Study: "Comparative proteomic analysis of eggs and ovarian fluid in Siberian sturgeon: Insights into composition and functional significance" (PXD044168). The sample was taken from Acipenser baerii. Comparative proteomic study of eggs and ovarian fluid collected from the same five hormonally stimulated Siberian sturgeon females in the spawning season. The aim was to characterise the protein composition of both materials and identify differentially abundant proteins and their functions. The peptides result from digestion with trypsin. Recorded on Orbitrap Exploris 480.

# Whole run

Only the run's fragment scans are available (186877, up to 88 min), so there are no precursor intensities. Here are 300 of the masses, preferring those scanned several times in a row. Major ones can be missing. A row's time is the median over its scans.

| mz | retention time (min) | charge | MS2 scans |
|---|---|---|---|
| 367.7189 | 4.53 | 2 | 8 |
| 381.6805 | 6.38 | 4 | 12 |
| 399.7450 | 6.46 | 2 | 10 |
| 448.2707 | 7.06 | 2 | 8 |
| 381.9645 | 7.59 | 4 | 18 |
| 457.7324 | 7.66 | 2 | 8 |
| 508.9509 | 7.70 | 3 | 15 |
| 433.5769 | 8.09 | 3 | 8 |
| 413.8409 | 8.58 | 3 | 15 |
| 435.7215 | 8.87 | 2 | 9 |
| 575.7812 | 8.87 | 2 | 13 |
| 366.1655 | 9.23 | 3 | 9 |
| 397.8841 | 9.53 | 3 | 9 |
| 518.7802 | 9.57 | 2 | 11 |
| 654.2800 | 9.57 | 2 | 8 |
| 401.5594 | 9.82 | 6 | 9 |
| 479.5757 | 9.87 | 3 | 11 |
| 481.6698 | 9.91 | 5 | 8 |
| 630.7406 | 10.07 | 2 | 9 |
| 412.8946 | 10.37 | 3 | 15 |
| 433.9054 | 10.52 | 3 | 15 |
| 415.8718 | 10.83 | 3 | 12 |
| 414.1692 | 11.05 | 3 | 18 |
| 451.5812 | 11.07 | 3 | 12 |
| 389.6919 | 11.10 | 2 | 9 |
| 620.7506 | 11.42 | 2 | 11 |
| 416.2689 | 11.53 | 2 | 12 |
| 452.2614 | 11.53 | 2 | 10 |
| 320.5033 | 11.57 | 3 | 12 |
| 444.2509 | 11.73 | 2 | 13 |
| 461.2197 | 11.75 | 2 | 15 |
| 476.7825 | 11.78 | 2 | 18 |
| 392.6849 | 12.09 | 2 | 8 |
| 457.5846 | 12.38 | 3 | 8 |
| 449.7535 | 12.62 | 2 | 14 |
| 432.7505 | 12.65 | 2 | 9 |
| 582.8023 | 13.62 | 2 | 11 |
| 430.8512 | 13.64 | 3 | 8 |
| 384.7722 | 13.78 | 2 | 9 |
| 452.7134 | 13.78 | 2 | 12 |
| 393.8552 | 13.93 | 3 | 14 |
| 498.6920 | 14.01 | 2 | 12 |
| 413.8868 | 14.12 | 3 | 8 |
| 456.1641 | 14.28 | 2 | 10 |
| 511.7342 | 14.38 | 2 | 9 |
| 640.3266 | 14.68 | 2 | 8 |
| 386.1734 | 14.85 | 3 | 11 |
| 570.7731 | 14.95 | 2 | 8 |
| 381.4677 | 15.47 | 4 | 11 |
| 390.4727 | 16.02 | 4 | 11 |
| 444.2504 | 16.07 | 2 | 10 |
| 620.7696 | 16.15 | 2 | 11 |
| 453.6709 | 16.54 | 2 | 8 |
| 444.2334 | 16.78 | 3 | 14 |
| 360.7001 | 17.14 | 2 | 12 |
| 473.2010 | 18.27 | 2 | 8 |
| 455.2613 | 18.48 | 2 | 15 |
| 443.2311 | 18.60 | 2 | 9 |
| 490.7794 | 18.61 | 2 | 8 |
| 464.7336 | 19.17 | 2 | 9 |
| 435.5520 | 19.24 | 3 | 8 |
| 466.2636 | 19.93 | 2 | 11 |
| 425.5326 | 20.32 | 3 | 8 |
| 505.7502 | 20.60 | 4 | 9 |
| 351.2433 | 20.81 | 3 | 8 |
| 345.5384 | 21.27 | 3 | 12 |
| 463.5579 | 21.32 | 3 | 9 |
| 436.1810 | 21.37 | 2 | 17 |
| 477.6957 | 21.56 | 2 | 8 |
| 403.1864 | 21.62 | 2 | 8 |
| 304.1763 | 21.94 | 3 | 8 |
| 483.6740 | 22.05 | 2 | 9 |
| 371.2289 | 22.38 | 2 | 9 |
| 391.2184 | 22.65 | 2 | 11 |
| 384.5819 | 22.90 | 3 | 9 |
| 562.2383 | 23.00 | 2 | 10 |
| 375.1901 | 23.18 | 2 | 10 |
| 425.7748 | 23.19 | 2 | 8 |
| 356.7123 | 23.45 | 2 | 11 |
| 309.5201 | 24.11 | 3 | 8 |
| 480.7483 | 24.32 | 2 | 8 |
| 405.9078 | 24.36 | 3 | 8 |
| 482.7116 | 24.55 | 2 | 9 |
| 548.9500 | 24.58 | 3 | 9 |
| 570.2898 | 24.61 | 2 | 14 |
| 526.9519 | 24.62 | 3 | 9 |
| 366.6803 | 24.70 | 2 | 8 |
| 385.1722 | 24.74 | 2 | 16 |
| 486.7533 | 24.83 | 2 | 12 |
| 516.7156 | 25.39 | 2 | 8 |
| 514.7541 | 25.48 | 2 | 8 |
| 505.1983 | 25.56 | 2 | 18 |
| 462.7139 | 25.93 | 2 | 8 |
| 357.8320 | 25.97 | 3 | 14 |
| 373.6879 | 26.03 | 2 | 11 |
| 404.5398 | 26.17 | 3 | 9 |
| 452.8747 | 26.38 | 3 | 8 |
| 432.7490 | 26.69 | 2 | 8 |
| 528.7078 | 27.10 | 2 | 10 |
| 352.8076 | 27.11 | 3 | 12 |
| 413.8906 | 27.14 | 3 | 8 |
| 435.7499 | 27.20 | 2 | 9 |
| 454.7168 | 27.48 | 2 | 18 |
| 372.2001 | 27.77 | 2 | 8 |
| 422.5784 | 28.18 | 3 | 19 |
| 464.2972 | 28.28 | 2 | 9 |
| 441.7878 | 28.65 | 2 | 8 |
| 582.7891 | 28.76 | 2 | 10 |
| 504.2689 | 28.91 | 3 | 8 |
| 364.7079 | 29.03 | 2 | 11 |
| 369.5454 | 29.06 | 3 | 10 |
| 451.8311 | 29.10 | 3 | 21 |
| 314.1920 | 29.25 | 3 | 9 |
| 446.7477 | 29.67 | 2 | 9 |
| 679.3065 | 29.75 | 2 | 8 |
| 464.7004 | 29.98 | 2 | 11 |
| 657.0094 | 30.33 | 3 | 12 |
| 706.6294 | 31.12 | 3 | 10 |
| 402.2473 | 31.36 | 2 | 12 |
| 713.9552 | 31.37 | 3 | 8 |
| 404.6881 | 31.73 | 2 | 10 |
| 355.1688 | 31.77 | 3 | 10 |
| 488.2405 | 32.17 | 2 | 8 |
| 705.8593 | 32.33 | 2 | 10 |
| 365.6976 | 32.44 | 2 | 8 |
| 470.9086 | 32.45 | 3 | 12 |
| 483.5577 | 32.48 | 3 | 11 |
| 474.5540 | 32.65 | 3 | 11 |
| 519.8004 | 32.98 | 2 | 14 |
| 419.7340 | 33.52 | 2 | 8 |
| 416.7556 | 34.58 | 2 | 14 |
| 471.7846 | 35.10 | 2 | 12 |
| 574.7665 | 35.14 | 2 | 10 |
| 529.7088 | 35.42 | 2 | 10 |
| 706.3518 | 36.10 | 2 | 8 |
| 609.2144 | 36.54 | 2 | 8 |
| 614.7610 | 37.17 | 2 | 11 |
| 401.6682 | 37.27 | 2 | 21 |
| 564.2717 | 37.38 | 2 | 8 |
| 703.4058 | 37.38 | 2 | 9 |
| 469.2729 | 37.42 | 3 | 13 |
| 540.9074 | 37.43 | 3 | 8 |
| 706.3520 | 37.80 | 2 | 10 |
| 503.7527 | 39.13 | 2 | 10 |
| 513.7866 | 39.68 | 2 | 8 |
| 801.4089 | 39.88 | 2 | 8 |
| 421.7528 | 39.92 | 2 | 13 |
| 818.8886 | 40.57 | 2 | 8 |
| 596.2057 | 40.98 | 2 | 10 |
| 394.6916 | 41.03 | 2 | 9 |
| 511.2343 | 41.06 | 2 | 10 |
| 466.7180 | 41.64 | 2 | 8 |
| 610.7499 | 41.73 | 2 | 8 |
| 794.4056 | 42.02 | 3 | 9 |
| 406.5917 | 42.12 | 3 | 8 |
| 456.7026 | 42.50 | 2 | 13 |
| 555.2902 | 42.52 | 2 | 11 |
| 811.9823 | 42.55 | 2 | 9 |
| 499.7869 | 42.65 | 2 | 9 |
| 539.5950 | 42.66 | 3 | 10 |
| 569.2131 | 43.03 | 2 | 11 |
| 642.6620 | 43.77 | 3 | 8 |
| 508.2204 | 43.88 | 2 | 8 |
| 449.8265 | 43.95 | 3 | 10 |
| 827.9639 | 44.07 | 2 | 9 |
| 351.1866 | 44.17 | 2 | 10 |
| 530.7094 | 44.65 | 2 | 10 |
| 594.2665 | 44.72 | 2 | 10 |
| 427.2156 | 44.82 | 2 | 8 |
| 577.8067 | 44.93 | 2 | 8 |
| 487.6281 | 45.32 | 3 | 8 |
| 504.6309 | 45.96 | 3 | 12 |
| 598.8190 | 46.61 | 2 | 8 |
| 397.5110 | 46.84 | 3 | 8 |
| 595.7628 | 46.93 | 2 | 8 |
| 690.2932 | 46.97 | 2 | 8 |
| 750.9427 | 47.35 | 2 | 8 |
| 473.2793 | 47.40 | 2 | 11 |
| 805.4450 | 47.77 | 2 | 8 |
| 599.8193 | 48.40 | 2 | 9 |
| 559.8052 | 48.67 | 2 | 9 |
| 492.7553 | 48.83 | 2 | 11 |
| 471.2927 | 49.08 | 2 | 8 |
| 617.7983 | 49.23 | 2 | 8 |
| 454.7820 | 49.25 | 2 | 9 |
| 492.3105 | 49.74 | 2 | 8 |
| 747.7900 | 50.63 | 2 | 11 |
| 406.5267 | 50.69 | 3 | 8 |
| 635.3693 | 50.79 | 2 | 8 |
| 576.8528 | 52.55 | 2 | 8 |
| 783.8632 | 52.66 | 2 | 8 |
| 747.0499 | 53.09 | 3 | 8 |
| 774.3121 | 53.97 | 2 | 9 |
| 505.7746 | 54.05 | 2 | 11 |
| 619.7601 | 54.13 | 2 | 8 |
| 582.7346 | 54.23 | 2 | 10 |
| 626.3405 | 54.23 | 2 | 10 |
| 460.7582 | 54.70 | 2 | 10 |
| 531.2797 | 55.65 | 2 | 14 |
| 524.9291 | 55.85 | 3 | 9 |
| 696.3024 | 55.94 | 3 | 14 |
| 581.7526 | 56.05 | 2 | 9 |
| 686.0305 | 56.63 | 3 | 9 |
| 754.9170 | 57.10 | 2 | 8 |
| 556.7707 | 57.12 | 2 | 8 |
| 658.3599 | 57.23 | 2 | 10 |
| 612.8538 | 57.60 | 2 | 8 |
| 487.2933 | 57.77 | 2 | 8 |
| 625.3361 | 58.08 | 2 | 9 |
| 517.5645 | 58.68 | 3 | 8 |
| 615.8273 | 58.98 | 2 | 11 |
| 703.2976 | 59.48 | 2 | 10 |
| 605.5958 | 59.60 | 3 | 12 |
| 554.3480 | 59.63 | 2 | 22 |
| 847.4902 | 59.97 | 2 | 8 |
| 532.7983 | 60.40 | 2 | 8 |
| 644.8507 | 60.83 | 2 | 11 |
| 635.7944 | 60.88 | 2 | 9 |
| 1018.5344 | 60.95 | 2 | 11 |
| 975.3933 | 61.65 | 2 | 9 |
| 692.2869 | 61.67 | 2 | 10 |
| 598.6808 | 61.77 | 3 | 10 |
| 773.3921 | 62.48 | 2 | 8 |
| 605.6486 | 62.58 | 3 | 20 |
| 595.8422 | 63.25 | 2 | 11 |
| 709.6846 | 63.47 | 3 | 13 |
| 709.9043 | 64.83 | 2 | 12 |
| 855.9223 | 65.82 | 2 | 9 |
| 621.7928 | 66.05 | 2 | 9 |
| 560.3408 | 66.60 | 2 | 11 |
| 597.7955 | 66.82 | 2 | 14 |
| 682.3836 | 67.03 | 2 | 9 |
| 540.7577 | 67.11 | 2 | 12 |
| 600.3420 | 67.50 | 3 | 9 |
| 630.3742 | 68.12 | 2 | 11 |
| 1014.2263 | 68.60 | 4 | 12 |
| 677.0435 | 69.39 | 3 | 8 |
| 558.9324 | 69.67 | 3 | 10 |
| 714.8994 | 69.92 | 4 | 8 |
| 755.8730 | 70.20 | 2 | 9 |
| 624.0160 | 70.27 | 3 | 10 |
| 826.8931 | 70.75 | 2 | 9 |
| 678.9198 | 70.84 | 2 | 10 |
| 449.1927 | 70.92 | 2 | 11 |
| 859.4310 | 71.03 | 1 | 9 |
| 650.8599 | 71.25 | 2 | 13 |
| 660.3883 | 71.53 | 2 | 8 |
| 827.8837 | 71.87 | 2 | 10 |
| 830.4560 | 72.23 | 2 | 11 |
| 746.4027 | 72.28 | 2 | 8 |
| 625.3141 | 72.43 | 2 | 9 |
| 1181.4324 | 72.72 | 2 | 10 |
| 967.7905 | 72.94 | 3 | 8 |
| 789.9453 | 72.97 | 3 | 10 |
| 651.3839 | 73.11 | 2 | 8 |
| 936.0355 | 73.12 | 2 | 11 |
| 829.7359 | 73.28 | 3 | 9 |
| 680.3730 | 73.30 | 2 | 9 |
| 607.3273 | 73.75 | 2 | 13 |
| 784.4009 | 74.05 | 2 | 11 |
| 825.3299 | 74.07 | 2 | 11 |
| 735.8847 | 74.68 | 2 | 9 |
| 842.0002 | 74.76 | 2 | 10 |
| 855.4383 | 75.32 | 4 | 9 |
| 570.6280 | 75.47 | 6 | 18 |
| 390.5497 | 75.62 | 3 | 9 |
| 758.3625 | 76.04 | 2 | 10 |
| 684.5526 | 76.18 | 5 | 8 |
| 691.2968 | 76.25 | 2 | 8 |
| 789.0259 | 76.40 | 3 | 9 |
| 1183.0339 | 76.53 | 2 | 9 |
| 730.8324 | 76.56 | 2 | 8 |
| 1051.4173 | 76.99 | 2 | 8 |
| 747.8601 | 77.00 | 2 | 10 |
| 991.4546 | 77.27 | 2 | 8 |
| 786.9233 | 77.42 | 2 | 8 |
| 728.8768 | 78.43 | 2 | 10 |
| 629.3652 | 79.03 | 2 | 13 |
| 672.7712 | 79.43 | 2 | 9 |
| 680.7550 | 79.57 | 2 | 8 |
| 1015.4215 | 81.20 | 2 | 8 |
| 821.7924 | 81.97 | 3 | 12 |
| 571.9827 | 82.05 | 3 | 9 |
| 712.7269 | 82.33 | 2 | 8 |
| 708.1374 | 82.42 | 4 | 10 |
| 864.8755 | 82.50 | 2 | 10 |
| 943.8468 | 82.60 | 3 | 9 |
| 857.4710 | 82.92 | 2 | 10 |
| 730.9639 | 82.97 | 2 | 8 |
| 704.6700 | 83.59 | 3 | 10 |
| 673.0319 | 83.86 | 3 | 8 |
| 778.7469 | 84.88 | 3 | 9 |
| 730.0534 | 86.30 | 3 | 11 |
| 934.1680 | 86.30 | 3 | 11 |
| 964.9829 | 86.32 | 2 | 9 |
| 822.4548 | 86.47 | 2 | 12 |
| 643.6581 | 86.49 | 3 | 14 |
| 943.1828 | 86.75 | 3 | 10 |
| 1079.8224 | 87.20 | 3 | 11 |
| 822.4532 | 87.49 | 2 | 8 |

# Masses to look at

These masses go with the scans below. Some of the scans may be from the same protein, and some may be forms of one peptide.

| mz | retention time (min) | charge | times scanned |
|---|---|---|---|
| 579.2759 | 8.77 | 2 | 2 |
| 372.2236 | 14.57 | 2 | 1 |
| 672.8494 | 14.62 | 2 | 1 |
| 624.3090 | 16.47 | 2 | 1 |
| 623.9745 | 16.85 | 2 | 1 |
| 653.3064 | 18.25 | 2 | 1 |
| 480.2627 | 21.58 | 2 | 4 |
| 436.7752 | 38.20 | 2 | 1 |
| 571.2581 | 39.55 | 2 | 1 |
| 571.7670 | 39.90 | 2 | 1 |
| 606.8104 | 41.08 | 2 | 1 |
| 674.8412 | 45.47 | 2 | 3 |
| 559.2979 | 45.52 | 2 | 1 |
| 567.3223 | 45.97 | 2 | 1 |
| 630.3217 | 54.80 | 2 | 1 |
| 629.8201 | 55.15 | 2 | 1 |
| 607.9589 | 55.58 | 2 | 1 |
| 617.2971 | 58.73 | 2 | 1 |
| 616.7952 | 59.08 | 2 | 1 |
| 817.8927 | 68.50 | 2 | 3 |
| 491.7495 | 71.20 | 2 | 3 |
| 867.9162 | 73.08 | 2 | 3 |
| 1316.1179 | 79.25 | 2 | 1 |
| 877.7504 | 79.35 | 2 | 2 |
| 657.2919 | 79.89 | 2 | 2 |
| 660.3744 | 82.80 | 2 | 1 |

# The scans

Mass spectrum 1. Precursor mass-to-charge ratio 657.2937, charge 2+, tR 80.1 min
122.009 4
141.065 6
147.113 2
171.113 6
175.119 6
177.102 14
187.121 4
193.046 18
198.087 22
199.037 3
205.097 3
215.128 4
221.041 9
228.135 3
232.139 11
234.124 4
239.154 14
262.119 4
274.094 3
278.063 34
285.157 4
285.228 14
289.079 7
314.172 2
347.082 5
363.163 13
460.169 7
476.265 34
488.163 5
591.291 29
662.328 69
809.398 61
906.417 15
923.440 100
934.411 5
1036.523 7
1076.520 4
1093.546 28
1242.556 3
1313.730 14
Best match: AC(+45.99)GLNFADLMGR
Estimated confidence: 0.99
Could also be: -
Protein: Synaptic vesicle membrane protein VAT-1-like (EOD39_12491, A0A444UL21, Acipenser ruthenus)
Peak labels:
ion	m/z
y1	175.12
y2	232.14
y4	476.27
y5	591.29
y6	662.33
y7	809.40
y8	923.44
y9	1036.52
y10	1093.55
b2	221.04
b3	278.06
y8-NH3	906.42
y10-NH3	1076.52
b5-NH3	488.16
a2	193.05
int. GL	171.11
int. LN	228.14
int. NF-CO	234.12
int. NF	262.12
int. GLN	285.16

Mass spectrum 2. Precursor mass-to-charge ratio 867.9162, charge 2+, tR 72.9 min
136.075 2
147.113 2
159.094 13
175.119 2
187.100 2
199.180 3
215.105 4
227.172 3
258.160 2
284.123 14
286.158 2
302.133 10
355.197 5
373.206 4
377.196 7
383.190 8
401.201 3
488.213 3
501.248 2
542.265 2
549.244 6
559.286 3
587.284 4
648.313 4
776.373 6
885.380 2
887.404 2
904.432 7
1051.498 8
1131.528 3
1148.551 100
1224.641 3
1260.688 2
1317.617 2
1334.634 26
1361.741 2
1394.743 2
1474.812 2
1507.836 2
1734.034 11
Best match: VDSVWPFQQVGDAMR
Estimated confidence: 0.99
Could also be: -
Protein: a variant or close relative of Synaptic vesicle membrane protein VAT-1-like (EOD39_12491, A0A444UL21, Acipenser ruthenus)
Peak labels:
ion	m/z
y1	175.12
y3	377.20
y5	549.24
y6	648.31
y7	776.37
y8	904.43
y9	1051.50
y10	1148.55
y11	1334.63
b2	215.11
b3	302.13
b4	401.20
b5	587.28
y8-NH3	887.40
y10-NH3	1131.53
y11-NH3	1317.62
b3-H2O	284.12
b4-H2O	383.19
a4	373.21
a5	559.29
int. DSVW	488.21
int. PFQQ	501.25
immonium W	159.09

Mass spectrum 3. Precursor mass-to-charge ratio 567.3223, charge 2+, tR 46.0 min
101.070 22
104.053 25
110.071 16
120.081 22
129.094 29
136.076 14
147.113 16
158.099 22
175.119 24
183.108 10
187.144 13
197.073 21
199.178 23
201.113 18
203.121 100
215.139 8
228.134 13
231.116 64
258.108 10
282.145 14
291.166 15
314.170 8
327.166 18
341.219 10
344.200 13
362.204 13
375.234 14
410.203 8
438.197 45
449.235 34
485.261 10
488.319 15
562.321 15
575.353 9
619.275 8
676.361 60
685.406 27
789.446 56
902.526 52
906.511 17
Best match: MVIINISASGK at M+1
Estimated confidence: 0.99
Could also be: -
Protein: Alpha-1,4 glucan phosphorylase (PYGL, A0AAD8CXU4, Acipenser oxyrinchus)
Peak labels:
ion	m/z
y1	147.11
y3	291.17
y4	362.20
y5	449.24
y6	562.32
y7	676.36
y8	789.45
y9	902.53
b2	231.12
b3	344.20
a2	203.12
int. IN	228.13
int. IIN	341.22
immonium M	104.05

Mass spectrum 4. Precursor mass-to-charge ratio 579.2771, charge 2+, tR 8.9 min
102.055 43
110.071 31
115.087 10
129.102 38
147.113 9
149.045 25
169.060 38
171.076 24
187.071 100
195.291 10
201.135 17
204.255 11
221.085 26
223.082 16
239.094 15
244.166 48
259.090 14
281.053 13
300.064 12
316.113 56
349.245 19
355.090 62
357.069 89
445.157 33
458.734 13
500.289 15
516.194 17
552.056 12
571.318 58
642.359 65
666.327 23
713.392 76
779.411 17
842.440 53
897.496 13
Best match: (+42.01)-SGEEAAAQQPK
Estimated confidence: 0.99
Could also be: -
Protein: Synaptic vesicle membrane protein VAT-1-like (EOD39_12491, A0A444UL21, Acipenser ruthenus)
Peak labels:
ion	m/z
y1	147.11
y2	244.17
y4	500.29
y5	571.32
y6	642.36
y7	713.39
y8	842.44
b2	187.07
b3	316.11
b4	445.16
b5	516.19
y1-H2O	129.10
b2-H2O	169.06
a1	102.06

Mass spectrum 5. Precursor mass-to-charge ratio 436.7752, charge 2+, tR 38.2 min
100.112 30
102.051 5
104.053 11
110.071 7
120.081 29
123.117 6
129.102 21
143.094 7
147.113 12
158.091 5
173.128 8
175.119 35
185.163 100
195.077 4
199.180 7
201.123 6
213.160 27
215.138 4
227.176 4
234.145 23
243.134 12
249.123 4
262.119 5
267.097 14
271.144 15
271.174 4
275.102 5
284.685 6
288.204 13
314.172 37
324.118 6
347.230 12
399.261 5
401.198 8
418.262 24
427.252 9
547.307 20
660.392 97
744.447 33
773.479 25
Best match: VILEALSK
Estimated confidence: 0.99
Could also be: -
Protein: Lupus La protein-like (EOD39_2720, A0A444TYY6, Acipenser ruthenus)
Peak labels:
ion	m/z
y1	147.11
y2	234.15
y3	347.23
y4	418.26
y5	547.31
y6	660.39
y7	773.48
b2	213.16
y1-H2O	129.10
y4-NH3 2+	201.12
a2	185.16
int. IL-CO	199.18
int. LE-CO	215.14
int. IL	227.18
int. LE	243.13
int. LEA	314.17
int. ILEA	427.25

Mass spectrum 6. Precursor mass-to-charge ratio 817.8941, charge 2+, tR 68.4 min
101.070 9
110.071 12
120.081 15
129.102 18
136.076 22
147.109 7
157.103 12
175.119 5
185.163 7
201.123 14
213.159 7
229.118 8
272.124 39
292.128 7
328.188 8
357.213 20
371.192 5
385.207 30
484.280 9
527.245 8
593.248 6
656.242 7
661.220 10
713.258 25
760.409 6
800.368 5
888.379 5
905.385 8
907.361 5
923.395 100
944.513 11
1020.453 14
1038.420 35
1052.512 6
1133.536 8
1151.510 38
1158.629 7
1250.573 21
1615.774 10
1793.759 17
Best match: GVDIVLDPLGGSDTC(+45.99)K
Estimated confidence: 0.90
Could also be: -
Protein: Synaptic vesicle membrane protein VAT-1-like (EOD39_12491, A0A444UL21, Acipenser ruthenus)
Peak labels:
ion	m/z
y6	656.24
y7	713.26
y9	923.40
y10	1038.42
y11	1151.51
y12	1250.57
b3	272.12
b4	385.21
b5	484.28
y9-H2O	905.39
a2	129.10
a4	357.21
int. IV-CO	185.16
int. DI-CO	201.12
int. IV	213.16
int. DI	229.12
int. VDI	328.19
int. PLGGSD	527.25

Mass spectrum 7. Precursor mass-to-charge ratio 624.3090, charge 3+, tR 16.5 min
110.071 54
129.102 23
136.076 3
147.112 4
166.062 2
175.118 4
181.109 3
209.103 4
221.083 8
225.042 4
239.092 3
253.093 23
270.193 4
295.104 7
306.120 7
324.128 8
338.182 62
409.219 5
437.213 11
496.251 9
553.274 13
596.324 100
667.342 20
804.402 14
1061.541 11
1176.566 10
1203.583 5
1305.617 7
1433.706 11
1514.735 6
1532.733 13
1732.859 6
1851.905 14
Best match: HDAIKEN(+0.98)GVTHTIDYR at M+1
Estimated confidence: 0.90
Could also be: -
Protein: Synaptic vesicle membrane protein VAT-1-like (EOD39_12491, A0A444UL21, Acipenser ruthenus)
Peak labels:
ion	m/z
y1	175.12
y2	338.18
y5	667.34
y6	804.40
y9	1061.54
y10	1176.57
y11	1305.62
y12	1433.71
y15	1732.86
b2	253.09
b3	324.13
b4	437.21
b11	1203.58
b14	1532.73
b3-H2O	306.12
b14-H2O	1514.74
a4	409.22
immonium H	110.07
immonium Y	136.08

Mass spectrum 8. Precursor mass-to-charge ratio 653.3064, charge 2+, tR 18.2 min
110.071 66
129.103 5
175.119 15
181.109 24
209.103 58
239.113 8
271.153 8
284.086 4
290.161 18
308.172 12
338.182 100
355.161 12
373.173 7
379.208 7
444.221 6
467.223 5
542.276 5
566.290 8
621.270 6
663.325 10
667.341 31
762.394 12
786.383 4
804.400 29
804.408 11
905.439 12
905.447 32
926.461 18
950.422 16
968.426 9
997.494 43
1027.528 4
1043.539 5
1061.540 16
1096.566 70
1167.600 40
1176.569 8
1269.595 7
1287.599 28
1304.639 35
Best match: EN(+0.98)GVTHTIDYR
Estimated confidence: 0.99
Could also be: -
Protein: Synaptic vesicle membrane protein VAT-1-like (EOD39_12491, A0A444UL21, Acipenser ruthenus)
Peak labels:
ion	m/z
y1	175.12
y2	338.18
y4	566.29
y5	667.34
y6	804.40
y7	905.45
y9	1061.54
y10	1176.57
b9	968.43
y6-H2O	786.38
y7-H2O 2+	444.22
y9-H2O	1043.54
b3-H2O	284.09
b6-H2O	621.27
b9-H2O	950.42
int. TH	239.11
int. N(+0.98)GVT	373.17
int. HTID	467.22
immonium H	110.07

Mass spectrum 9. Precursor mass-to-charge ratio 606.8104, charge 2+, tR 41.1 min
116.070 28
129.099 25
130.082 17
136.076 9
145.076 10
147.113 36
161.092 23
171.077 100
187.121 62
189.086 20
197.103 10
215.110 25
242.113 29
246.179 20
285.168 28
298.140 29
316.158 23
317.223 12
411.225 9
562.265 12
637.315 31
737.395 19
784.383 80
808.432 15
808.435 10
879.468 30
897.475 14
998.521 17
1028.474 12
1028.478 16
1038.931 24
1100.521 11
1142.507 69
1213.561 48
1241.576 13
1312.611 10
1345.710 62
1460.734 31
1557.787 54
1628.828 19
Best match: DVTIFGTSSASK
Estimated confidence: 0.90
Could also be: -
Protein: Synaptic vesicle membrane protein VAT-1-like (EOD39_12491, A0A444UL21, Acipenser ruthenus)
Peak labels:
ion	m/z
y1	147.11
y7	637.32
y8	784.38
y9	897.48
y10	998.52
y9-H2O	879.47
b3-H2O	298.14
b4-H2O	411.23
Likely interfering peptide: STAPDTRPVAAAC(+45.99)NVAVK, 3+, precursor 606.31. Ions: b2 189.09, y13 1345.71, y14 1460.73, y15 1557.79, y16 1628.83

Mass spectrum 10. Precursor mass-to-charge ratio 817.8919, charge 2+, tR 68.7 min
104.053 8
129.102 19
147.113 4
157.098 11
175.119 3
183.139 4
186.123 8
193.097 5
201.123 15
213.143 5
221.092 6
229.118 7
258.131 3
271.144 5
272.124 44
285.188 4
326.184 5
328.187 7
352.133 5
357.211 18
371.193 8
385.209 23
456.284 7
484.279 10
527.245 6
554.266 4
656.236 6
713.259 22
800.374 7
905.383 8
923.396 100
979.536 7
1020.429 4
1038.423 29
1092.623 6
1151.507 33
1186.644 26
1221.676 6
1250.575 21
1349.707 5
The same precursor as scan 6 and at about the same time. Shared peaks include that scan's b4, b5, y6, y7, y9, y10, y11 and y12.
Best match: GVDIVLDPLGGSDTC(+45.99)K
Estimated confidence: 0.99
Could also be: -
Protein: Synaptic vesicle membrane protein VAT-1-like (EOD39_12491, A0A444UL21, Acipenser ruthenus)
Peak labels:
ion	m/z
y1	147.11
y6	656.24
y7	713.26
y9	923.40
y10	1038.42
y11	1151.51
y12	1250.58
b2	157.10
b3	272.12
b4	385.21
b5	484.28
y9-H2O	905.38
a2	129.10
a4	357.21
a5	456.28
int. DI-CO	201.12
int. DI	229.12
int. VDI	328.19
int. PLGGSD	527.25

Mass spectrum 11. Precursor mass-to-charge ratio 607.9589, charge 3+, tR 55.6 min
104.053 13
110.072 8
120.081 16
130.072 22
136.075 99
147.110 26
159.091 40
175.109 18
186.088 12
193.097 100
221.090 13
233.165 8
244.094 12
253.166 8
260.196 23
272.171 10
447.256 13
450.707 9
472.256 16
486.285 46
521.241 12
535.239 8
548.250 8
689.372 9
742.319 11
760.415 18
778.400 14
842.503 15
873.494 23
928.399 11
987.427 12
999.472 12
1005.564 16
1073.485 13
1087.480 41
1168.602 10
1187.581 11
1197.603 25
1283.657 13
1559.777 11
Best match: GYNAMDYYDKLPELK at M+2
Estimated confidence: 0.98
Could also be: -
Protein: Alpha-1,4 glucan phosphorylase (PYGL, A0AAD8CXU4, Acipenser oxyrinchus)
Peak labels:
ion	m/z
y1	147.11
y2	260.20
y4	486.29
y7	842.50
y8	1005.56
y9	1168.60
y10	1283.66
b2	221.09
a2	193.10
int. NA	186.09
immonium M	104.05
immonium Y	136.08

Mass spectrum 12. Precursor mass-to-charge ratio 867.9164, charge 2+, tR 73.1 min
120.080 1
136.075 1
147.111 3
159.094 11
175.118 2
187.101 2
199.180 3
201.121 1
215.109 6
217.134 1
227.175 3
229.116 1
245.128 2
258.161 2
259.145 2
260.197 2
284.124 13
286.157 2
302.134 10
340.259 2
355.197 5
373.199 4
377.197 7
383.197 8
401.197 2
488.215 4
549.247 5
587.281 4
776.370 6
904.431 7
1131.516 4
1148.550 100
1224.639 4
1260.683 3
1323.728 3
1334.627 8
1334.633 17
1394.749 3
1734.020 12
Same precursor as scan 2 and at about the same time. Recurring here: that scan's b5, y1, y3, y5, y7, y8, y10 and y11.
Best match: VDSVWPFQQVGDAMR
Estimated confidence: 0.99
Could also be: -
Protein: a variant or close relative of Synaptic vesicle membrane protein VAT-1-like (EOD39_12491, A0A444UL21, Acipenser ruthenus)
Peak labels:
ion	m/z
y1	175.12
y3	377.20
y5	549.25
y7	776.37
y8	904.43
y10	1148.55
y11	1334.63
b3	302.13
b5	587.28
y10-NH3	1131.52
b3-H2O	284.12
b4-H2O	383.20
int. PF-CO	217.13
int. PF	245.13
int. VW-CO	258.16
int. VW	286.16
int. DSVW	488.22
immonium F	120.08
immonium W	159.09

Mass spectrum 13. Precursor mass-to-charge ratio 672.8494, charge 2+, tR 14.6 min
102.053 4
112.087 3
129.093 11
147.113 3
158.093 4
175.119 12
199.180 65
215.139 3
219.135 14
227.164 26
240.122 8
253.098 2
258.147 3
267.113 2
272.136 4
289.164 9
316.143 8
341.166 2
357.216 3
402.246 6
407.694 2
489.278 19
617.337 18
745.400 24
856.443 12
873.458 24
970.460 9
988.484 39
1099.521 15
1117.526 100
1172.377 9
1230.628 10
Best match: IIEDQQQSLNR at M+1
Estimated confidence: 0.99
Could also be: -
Protein: Lupus La protein-like (EOD39_2720, A0A444TYY6, Acipenser ruthenus)
Peak labels:
ion	m/z
y1	175.12
y2	289.16
y3	402.25
y4	489.28
y5	617.34
y6	745.40
y7	873.46
y8	988.48
y9	1117.53
y10	1230.63
y1-NH3	158.09
y2-NH3	272.14
y8-H2O	970.46
y9-H2O	1099.52
a2	199.18
immonium R-NH3	112.09

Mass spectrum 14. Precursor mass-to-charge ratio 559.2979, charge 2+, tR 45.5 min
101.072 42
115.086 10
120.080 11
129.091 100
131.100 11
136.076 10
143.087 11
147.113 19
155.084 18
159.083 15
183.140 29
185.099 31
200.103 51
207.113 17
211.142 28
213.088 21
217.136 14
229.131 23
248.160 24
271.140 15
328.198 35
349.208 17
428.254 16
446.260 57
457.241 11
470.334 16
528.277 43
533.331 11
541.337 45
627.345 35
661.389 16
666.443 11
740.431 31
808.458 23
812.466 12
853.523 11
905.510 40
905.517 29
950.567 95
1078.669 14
Best match: PDPFQSVSIK
Estimated confidence: 0.90
Could also be: -
Protein: Uncharacterized protein (EOD39_21519, A0A444USF2, Acipenser ruthenus)
Peak labels:
ion	m/z
y1	147.11
y5	533.33
y6	661.39
y7	808.46
y8	905.51
b2	213.09
immonium Q	101.07
immonium F	120.08

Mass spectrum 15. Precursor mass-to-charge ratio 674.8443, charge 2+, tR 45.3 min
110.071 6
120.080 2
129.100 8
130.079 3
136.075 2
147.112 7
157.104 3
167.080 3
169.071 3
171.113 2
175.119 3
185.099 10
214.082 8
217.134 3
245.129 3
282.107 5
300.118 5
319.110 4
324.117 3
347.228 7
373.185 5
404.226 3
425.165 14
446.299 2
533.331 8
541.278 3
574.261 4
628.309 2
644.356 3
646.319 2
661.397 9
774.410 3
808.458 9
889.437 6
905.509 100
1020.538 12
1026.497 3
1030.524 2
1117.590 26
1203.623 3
Relative to scan 14, the neutral mass is about 231.09 Da heavier. The peaks in common include scan 14's y1, y5, y6, y7 and y8.
Best match: GSSPDPFQSVSIK
Estimated confidence: 0.90
Could also be: -
Protein: Uncharacterized protein (EOD39_21519, A0A444USF2, Acipenser ruthenus)
Peak labels:
ion	m/z
y1	147.11
y3	347.23
y4	446.30
y5	533.33
y6	661.40
y7	808.46
y8	905.51
y9	1020.54
y10	1117.59
y6-NH3	644.36
b3-H2O	214.08
int. PF-CO	217.13
int. PF	245.13
int. SPD-H2O	282.11
int. SPD	300.12
int. PFQ	373.19
int. PFQSVS	646.32
immonium F	120.08

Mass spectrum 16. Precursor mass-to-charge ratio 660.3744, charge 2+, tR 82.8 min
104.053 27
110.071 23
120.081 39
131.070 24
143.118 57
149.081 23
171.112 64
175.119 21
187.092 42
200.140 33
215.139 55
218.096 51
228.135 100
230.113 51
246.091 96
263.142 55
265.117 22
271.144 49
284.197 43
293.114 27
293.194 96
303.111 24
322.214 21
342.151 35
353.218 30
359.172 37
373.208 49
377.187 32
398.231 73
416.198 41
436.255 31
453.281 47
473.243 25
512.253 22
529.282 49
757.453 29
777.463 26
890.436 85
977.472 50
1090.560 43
Best match: not identified

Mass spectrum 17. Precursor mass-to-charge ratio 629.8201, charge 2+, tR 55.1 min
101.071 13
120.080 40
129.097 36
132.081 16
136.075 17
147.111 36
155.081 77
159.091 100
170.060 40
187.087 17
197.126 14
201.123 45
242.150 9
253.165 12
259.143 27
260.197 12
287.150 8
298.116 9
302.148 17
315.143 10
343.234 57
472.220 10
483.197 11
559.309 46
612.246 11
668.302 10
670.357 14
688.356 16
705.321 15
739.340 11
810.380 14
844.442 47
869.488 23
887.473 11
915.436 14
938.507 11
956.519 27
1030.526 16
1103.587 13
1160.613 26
Best match: DIWGVEPSDIK
Estimated confidence: 0.99
Could also be: -
Protein: Alpha-1,4 glucan phosphorylase (PYGL, A0AAD8CXU4, Acipenser oxyrinchus) (or a close relative)
Peak labels:
ion	m/z
y1	147.11
y2	260.20
y5	559.31
y6	688.36
y8	844.44
y9	1030.53
b4	472.22
a2	201.12
immonium W	159.09

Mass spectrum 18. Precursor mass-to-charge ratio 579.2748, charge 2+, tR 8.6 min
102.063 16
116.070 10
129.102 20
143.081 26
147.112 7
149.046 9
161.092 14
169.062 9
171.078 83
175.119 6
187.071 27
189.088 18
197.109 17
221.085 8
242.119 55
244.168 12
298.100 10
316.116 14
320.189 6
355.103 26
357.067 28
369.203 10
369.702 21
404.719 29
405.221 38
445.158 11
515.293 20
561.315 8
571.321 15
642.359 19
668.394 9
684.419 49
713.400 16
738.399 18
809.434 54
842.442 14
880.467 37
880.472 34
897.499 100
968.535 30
Same precursor as scan 4 and at about the same time. Recurring here: that scan's b3, b4, y1, y2, y5, y6, y7 and y8.
Best match: (+42.01)-SGEEAAAQQPK
Estimated confidence: 0.99
Could also be: -
Protein: Synaptic vesicle membrane protein VAT-1-like (EOD39_12491, A0A444UL21, Acipenser ruthenus)
Peak labels:
ion	m/z
y1	147.11
y2	244.17
y5	571.32
y6	642.36
y7	713.40
y8	842.44
b2	187.07
b3	316.12
b4	445.16
y1-H2O	129.10
b2-H2O	169.06
b3-H2O	298.10

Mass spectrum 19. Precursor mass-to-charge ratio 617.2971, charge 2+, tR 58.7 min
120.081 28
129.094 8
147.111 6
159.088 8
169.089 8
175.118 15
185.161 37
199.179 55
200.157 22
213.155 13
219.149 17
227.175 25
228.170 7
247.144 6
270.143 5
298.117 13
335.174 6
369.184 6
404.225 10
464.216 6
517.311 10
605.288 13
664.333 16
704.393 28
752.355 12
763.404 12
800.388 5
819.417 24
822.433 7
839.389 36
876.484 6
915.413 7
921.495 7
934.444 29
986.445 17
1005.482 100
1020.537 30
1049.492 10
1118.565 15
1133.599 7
Best match: VFADFEDYVK at M+1
Estimated confidence: 0.80
Could also be: -
Protein: Alpha-1,4 glucan phosphorylase (PYGL, A0AAD8CXU4, Acipenser oxyrinchus), if the peptide is right
Peak labels:
ion	m/z
y1	147.11
y6	800.39
y7	915.41
y8	986.45
b2	247.14
y2-H2O	228.17
a2	219.15
immonium F	120.08

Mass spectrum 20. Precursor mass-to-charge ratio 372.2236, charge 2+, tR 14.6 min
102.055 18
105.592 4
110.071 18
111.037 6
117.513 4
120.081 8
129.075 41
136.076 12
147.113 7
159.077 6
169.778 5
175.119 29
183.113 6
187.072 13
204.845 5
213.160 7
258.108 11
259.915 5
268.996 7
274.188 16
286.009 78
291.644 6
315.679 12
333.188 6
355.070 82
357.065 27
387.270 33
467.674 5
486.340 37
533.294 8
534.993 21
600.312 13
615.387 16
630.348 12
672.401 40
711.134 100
Best match: AGEVLVR
Estimated confidence: 0.99
Could also be: -
Protein: Synaptic vesicle membrane protein VAT-1-like (EOD39_12491, A0A444UL21, Acipenser ruthenus)
Peak labels:
ion	m/z
y1	175.12
y2	274.19
y3	387.27
y4	486.34
y5	615.39
y6	672.40
b3	258.11
immonium E	102.06

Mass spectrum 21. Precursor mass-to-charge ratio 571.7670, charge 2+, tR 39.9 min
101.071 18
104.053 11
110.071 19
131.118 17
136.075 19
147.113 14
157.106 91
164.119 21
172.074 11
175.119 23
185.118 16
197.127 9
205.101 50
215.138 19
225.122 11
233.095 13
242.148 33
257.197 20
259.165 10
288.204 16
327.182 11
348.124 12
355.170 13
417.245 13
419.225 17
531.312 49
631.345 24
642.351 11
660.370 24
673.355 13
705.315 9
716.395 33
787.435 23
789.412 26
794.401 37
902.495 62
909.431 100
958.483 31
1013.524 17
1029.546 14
Best match: TMDYVDEIR at M+1
Estimated confidence: 0.99
Could also be: -
Protein: Synaptic vesicle membrane protein VAT-1-like (EOD39_12491, A0A444UL21, Acipenser ruthenus)
Peak labels:
ion	m/z
y1	175.12
y2	288.20
y3	417.25
y5	631.35
y6	794.40
y7	909.43
b2	233.10
b3	348.12
a2	205.10
immonium M	104.05
immonium Y	136.08

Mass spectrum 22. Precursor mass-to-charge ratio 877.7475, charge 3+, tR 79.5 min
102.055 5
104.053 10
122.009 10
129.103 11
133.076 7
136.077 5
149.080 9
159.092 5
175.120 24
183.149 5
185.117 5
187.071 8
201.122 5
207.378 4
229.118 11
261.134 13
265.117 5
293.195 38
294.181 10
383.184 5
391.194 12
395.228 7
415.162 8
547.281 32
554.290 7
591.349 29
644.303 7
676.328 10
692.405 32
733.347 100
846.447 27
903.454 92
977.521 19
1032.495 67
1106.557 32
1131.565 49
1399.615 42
Best match: LPSPPVTPGMEC(+45.99)SGVVEGLGEGVTDR at M+2
Estimated confidence: 0.99
Could also be: -
Protein: Synaptic vesicle membrane protein VAT-1-like (EOD39_12491, A0A444UL21, Acipenser ruthenus)
Peak labels:
ion	m/z
y1	175.12
y3	391.19
y5	547.28
y6	676.33
y7	733.35
y8	846.45
y9	903.45
y10	1032.50
y11	1131.57
b4	395.23
b6	591.35
b7	692.41
b10	977.52
b11	1106.56
b14	1399.62
a2	183.15
int. EG	187.07
int. VT	201.12
int. VE	229.12
int. PPV	294.18
int. PGME	415.16
immonium E	102.06
immonium M	104.05

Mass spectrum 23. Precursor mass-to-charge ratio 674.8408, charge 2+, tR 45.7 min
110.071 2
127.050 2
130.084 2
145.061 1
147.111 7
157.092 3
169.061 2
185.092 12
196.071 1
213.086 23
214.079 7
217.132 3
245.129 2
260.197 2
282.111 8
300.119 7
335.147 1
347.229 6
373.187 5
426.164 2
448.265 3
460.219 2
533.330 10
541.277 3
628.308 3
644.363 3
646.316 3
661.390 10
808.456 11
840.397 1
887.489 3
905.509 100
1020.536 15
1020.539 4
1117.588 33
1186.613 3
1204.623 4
Same precursor as scan 15 and at about the same time. The peaks in common include scan 15's y1, y3, y5, y6, y7, y8, y9 and y10.
Best match: GSSPDPFQSVSIK
Estimated confidence: 0.99
Could also be: -
Protein: Uncharacterized protein (EOD39_21519, A0A444USF2, Acipenser ruthenus)
Peak labels:
ion	m/z
y1	147.11
y2	260.20
y3	347.23
y5	533.33
y6	661.39
y7	808.46
y8	905.51
y9	1020.54
y10	1117.59
y11	1204.62
b2	145.06
y1-NH3	130.08
y6-NH3	644.36
y11-H2O	1186.61
b2-H2O	127.05
b5-H2O	426.16
int. SP	185.09
int. PD	213.09
int. PF-CO	217.13
int. PF	245.13
int. SPD-H2O	282.11
int. SPD	300.12
int. PFQ	373.19
int. PFQS	460.22
int. PFQSVS	646.32

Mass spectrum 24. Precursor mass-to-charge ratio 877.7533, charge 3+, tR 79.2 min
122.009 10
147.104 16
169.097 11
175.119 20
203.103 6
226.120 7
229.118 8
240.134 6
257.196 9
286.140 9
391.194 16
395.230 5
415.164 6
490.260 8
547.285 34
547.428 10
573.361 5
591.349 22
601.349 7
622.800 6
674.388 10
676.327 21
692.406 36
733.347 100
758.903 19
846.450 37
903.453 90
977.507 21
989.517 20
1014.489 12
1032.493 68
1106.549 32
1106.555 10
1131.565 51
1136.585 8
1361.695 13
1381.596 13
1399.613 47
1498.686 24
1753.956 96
Best match: LPSPPVTPGMEC(+45.99)SGVVEGLGEGVTDR at M+2
Estimated confidence: 0.98
Could also be: -
Protein: Synaptic vesicle membrane protein VAT-1-like (EOD39_12491, A0A444UL21, Acipenser ruthenus)
Peak labels:
ion	m/z
y1	175.12
y3	391.19
y4	490.26
y5	547.29
y6	676.33
y7	733.35
y9	903.45
y10	1032.49
y11	1131.57
b4	395.23
b6	591.35
b7	692.41
b10	977.51
b11	1106.56
b14	1399.61
b15	1498.69
y10-H2O	1014.49
b7-H2O	674.39
b14-H2O	1381.60
int. VE	229.12
int. VEG	286.14
int. PGME	415.16

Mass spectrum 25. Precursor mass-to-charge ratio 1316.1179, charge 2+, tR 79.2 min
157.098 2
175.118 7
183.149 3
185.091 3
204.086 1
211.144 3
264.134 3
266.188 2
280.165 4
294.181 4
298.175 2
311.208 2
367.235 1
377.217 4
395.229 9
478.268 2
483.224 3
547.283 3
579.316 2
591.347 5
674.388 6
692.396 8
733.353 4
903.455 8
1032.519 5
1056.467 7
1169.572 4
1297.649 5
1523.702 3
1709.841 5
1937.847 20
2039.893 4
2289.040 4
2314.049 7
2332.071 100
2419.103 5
Best match: LPSPPVTPGMEC(+45.99)SGVVEGLGEGVTDR at M+2
Estimated confidence: 0.90
Could also be: -
Protein: Synaptic vesicle membrane protein VAT-1-like (EOD39_12491, A0A444UL21, Acipenser ruthenus)
Peak labels:
ion	m/z
y1	175.12
y5	547.28
y7	733.35
y9	903.46
y15	1523.70
y19	1937.85
y23	2332.07
y24	2419.10
b2	211.14
b3	298.18
b4	395.23
b6	591.35
b7	692.40
y23-H2O	2314.05
b3-H2O	280.17
b4-H2O	377.22
b7-H2O	674.39
a2	183.15
a4	367.24
int. GV	157.10
int. PS	185.09
int. PPV	294.18
int. PSPPV	478.27
int. PSPPVT	579.32

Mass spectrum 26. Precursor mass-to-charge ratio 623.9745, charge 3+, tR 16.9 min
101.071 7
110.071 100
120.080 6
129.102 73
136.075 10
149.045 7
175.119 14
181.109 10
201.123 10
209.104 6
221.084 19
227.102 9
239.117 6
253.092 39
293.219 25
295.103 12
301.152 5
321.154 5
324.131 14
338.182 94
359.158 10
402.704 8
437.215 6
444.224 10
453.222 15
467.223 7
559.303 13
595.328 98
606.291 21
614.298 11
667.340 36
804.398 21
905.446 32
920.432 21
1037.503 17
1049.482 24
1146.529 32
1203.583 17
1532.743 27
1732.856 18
Relative to scan 8, the neutral mass is about 564.30 Da heavier. Recurring here: that scan's y1, y2, y5, y6 and y7. Moved by the same mass: that scan's b9 to 1532.74 (b14 here).
Best match: HDAIKEN(+0.98)GVTHTIDYR
Estimated confidence: 0.90
Could also be: -
Protein: Synaptic vesicle membrane protein VAT-1-like (EOD39_12491, A0A444UL21, Acipenser ruthenus)
Peak labels:
ion	m/z
y1	175.12
y2	338.18
y5	667.34
y6	804.40
y6 2+	402.70
y7	905.45
y7 2+	453.22
y15	1732.86
b2	253.09
b3	324.13
b4	437.22
b11	1203.58
b14	1532.74
y2-NH3	321.15
y7-H2O 2+	444.22
b10-NH3	1049.48
int. VT	201.12
int. HTID	467.22
immonium H	110.07
immonium Y	136.08

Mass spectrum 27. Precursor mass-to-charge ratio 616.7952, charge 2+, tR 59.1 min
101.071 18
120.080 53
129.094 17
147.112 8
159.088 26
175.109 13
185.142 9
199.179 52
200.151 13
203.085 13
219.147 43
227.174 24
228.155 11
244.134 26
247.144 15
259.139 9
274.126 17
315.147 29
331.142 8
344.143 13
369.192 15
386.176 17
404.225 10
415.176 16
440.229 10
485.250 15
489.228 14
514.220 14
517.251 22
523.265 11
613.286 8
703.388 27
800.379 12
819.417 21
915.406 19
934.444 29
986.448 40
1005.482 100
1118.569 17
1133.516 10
Best match: VFADFEDYVK
Estimated confidence: 0.99
Could also be: -
Protein: Alpha-1,4 glucan phosphorylase (PYGL, A0AAD8CXU4, Acipenser oxyrinchus)
Peak labels:
ion	m/z
y1	147.11
y6	800.38
y7	915.41
y8	986.45
y9	1133.52
b2	247.14
a2	219.15
immonium F	120.08

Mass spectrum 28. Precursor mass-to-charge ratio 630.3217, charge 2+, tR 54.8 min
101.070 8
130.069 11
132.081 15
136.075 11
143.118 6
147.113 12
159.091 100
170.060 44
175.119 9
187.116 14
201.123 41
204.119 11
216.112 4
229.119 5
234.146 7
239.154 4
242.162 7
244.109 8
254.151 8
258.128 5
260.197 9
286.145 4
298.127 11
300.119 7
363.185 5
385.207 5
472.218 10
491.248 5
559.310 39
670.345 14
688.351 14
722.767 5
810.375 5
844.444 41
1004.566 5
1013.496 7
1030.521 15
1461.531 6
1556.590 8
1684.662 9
Best match: DIWGVEPSDIK at M+1
Estimated confidence: 0.99
Could also be: -
Protein: Alpha-1,4 glucan phosphorylase (PYGL, A0AAD8CXU4, Acipenser oxyrinchus) (or a close relative)
Peak labels:
ion	m/z
y1	147.11
y2	260.20
y5	559.31
y6	688.35
y8	844.44
y9	1030.52
b2	229.12
b4	472.22
y6-H2O	670.35
y7-H2O 2+	385.21
y9-NH3	1013.50
a2	201.12
int. WG-CO	216.11
int. WG	244.11
int. PSD	300.12
immonium W	159.09

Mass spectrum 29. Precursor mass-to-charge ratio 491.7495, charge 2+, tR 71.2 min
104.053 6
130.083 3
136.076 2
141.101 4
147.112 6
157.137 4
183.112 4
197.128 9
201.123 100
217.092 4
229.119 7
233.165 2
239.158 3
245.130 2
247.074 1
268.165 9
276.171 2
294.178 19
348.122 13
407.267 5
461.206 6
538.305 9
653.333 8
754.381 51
Best match: DITDMLFK
Estimated confidence: 0.99
Could also be: -
Protein: Alpha-1,4 glucan phosphorylase (PYGL, A0AAD8CXU4, Acipenser oxyrinchus)
Peak labels:
ion	m/z
y1	147.11
y2	294.18
y3	407.27
y4	538.31
y5	653.33
y6	754.38
b2	229.12
y2-H2O	276.17
a2	201.12
int. ML	245.13
int. DM	247.07
int. TDM	348.12
int. ITDM	461.21
immonium M	104.05

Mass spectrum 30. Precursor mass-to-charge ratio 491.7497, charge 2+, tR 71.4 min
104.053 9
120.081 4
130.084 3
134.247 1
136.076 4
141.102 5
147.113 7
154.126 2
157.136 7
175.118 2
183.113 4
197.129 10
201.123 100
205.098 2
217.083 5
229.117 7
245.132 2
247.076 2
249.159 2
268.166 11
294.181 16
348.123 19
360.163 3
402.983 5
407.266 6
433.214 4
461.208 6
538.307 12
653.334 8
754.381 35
The same precursor as scan 29 and at about the same time. The peaks in common include that scan's b2, y1, y2, y3, y4, y5 and y6.
Best match: DITDMLFK
Estimated confidence: 0.99
Could also be: -
Protein: Alpha-1,4 glucan phosphorylase (PYGL, A0AAD8CXU4, Acipenser oxyrinchus)
Peak labels:
ion	m/z
y1	147.11
y2	294.18
y3	407.27
y4	538.31
y5	653.33
y6	754.38
b2	229.12
y1-NH3	130.08
a2	201.12
int. TD	217.08
int. ML	245.13
int. DM	247.08
int. TDM	348.12
int. ITDM	461.21
immonium M	104.05
immonium F	120.08

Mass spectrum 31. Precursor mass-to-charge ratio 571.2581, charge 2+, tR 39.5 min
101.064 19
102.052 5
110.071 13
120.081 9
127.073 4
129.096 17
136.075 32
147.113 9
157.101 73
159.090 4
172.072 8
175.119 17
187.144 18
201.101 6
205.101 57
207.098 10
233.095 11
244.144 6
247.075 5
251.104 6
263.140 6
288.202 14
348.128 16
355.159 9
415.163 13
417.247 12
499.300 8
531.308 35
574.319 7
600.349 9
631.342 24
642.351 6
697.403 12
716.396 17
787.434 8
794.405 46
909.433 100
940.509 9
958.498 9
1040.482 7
Best match: TMDYVDEIR
Estimated confidence: 0.90
Could also be: -
Protein: Synaptic vesicle membrane protein VAT-1-like (EOD39_12491, A0A444UL21, Acipenser ruthenus)
Peak labels:
ion	m/z
y1	175.12
y2	288.20
y3	417.25
y5	631.34
y6	794.41
y7	909.43
y8	1040.48
b2	233.10
b3	348.13
a2	205.10
int. MD	247.08
int. YV	263.14
immonium Y	136.08

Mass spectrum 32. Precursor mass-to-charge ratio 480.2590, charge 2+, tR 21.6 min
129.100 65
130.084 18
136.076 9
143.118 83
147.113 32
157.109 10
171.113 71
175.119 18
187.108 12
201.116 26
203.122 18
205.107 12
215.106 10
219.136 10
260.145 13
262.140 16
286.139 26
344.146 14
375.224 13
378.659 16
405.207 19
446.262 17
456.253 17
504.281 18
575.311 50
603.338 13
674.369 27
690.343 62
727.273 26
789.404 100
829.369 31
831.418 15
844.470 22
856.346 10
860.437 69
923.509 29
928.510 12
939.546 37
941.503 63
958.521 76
Best match: VADVEALDK
Estimated confidence: 0.90
Could also be: -
Protein: Alpha-1,4 glucan phosphorylase (PYGL, A0AAD8CXU4, Acipenser oxyrinchus)
Peak labels:
ion	m/z
y1	147.11
y2	262.14
y3	375.22
y4	446.26
y5	575.31
y6	674.37
y7	789.40
y8	860.44
b2	171.11
b3	286.14
y1-NH3	130.08
a2	143.12
int. DVE	344.15

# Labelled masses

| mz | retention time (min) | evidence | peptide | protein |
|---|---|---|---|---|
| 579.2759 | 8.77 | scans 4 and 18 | (+42.01)-SGEEAAAQQPK | Synaptic vesicle membrane protein VAT-1-like (A0A444UL21) |
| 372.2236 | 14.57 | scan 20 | AGEVLVR | Synaptic vesicle membrane protein VAT-1-like (A0A444UL21) |
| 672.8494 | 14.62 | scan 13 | IIEDQQQSLNR at M+1 | Lupus La protein-like (A0A444TYY6) |
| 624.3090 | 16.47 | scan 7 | HDAIKEN(+0.98)GVTHTIDYR at M+1 | Synaptic vesicle membrane protein VAT-1-like (A0A444UL21) |
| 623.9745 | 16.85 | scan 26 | HDAIKEN(+0.98)GVTHTIDYR | Synaptic vesicle membrane protein VAT-1-like (A0A444UL21) |
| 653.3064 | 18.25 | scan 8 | EN(+0.98)GVTHTIDYR | Synaptic vesicle membrane protein VAT-1-like (A0A444UL21) |
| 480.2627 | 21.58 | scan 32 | VADVEALDK | PYGL |
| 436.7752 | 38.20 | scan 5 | VILEALSK | Lupus La protein-like (A0A444TYY6) |
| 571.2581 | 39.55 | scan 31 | TMDYVDEIR | Synaptic vesicle membrane protein VAT-1-like (A0A444UL21) |
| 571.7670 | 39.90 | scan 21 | TMDYVDEIR at M+1 | Synaptic vesicle membrane protein VAT-1-like (A0A444UL21) |
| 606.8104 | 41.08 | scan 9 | DVTIFGTSSASK | Synaptic vesicle membrane protein VAT-1-like (A0A444UL21) |
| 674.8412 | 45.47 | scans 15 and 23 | GSSPDPFQSVSIK | Uncharacterized protein (A0A444USF2) |
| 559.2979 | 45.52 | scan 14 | PDPFQSVSIK | Uncharacterized protein (A0A444USF2) |
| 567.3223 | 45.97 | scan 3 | MVIINISASGK at M+1 | PYGL |
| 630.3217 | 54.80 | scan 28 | DIWGVEPSDIK at M+1 | PYGL (or a close relative) |
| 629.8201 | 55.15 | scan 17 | DIWGVEPSDIK | PYGL (or a close relative) |
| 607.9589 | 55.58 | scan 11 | GYNAMDYYDKLPELK at M+2 | PYGL |
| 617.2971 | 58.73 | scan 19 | VFADFEDYVK at M+1 (uncertain) | PYGL, if the peptide is right |
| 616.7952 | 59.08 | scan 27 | VFADFEDYVK | PYGL |
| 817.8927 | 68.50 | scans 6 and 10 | GVDIVLDPLGGSDTC(+45.99)K | Synaptic vesicle membrane protein VAT-1-like (A0A444UL21) |
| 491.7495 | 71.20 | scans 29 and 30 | DITDMLFK | PYGL |
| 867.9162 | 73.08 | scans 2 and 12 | VDSVWPFQQVGDAMR | a variant or close relative of Synaptic vesicle membrane protein VAT-1-like (A0A444UL21) |
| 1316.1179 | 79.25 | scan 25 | LPSPPVTPGMEC(+45.99)SGVVEGLGEGVTDR at M+2 | Synaptic vesicle membrane protein VAT-1-like (A0A444UL21) |
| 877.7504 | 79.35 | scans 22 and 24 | LPSPPVTPGMEC(+45.99)SGVVEGLGEGVTDR at M+2 | Synaptic vesicle membrane protein VAT-1-like (A0A444UL21) |
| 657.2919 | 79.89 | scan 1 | AC(+45.99)GLNFADLMGR | Synaptic vesicle membrane protein VAT-1-like (A0A444UL21) |
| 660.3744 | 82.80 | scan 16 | unlabelled | - |

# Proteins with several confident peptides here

- Scans 1, 2, 4, 6, 7, 8, 9, 10, 12, 18, 20, 21, 22, 24, 25, 26 and 31: 10 peptides of Synaptic vesicle membrane protein VAT-1-like (EOD39_12491, A0A444UL21, Acipenser ruthenus) or of its close relatives.
- Scans 3, 11, 17, 27, 28, 29, 30 and 32: 6 peptides of Alpha-1,4 glucan phosphorylase (PYGL, A0AAD8CXU4, Acipenser oxyrinchus). These scans cover residues 711-719, 721-735, 756-763, 769-778, 796-806 and 819-829 of its 856 residues. 1 of the peptides could also come from a close relative. Scan 19 may belong here too.
- Scans 5 and 13: 2 peptides of Lupus La protein-like (EOD39_2720, A0A444TYY6, Acipenser ruthenus). These scans cover residues 58-65 and 309-319 of its 420 residues.
- Scans 14, 15 and 23: 2 peptides of Uncharacterized protein (EOD39_21519, A0A444USF2, Acipenser ruthenus). These scans cover residues 215-227 of its 350 residues.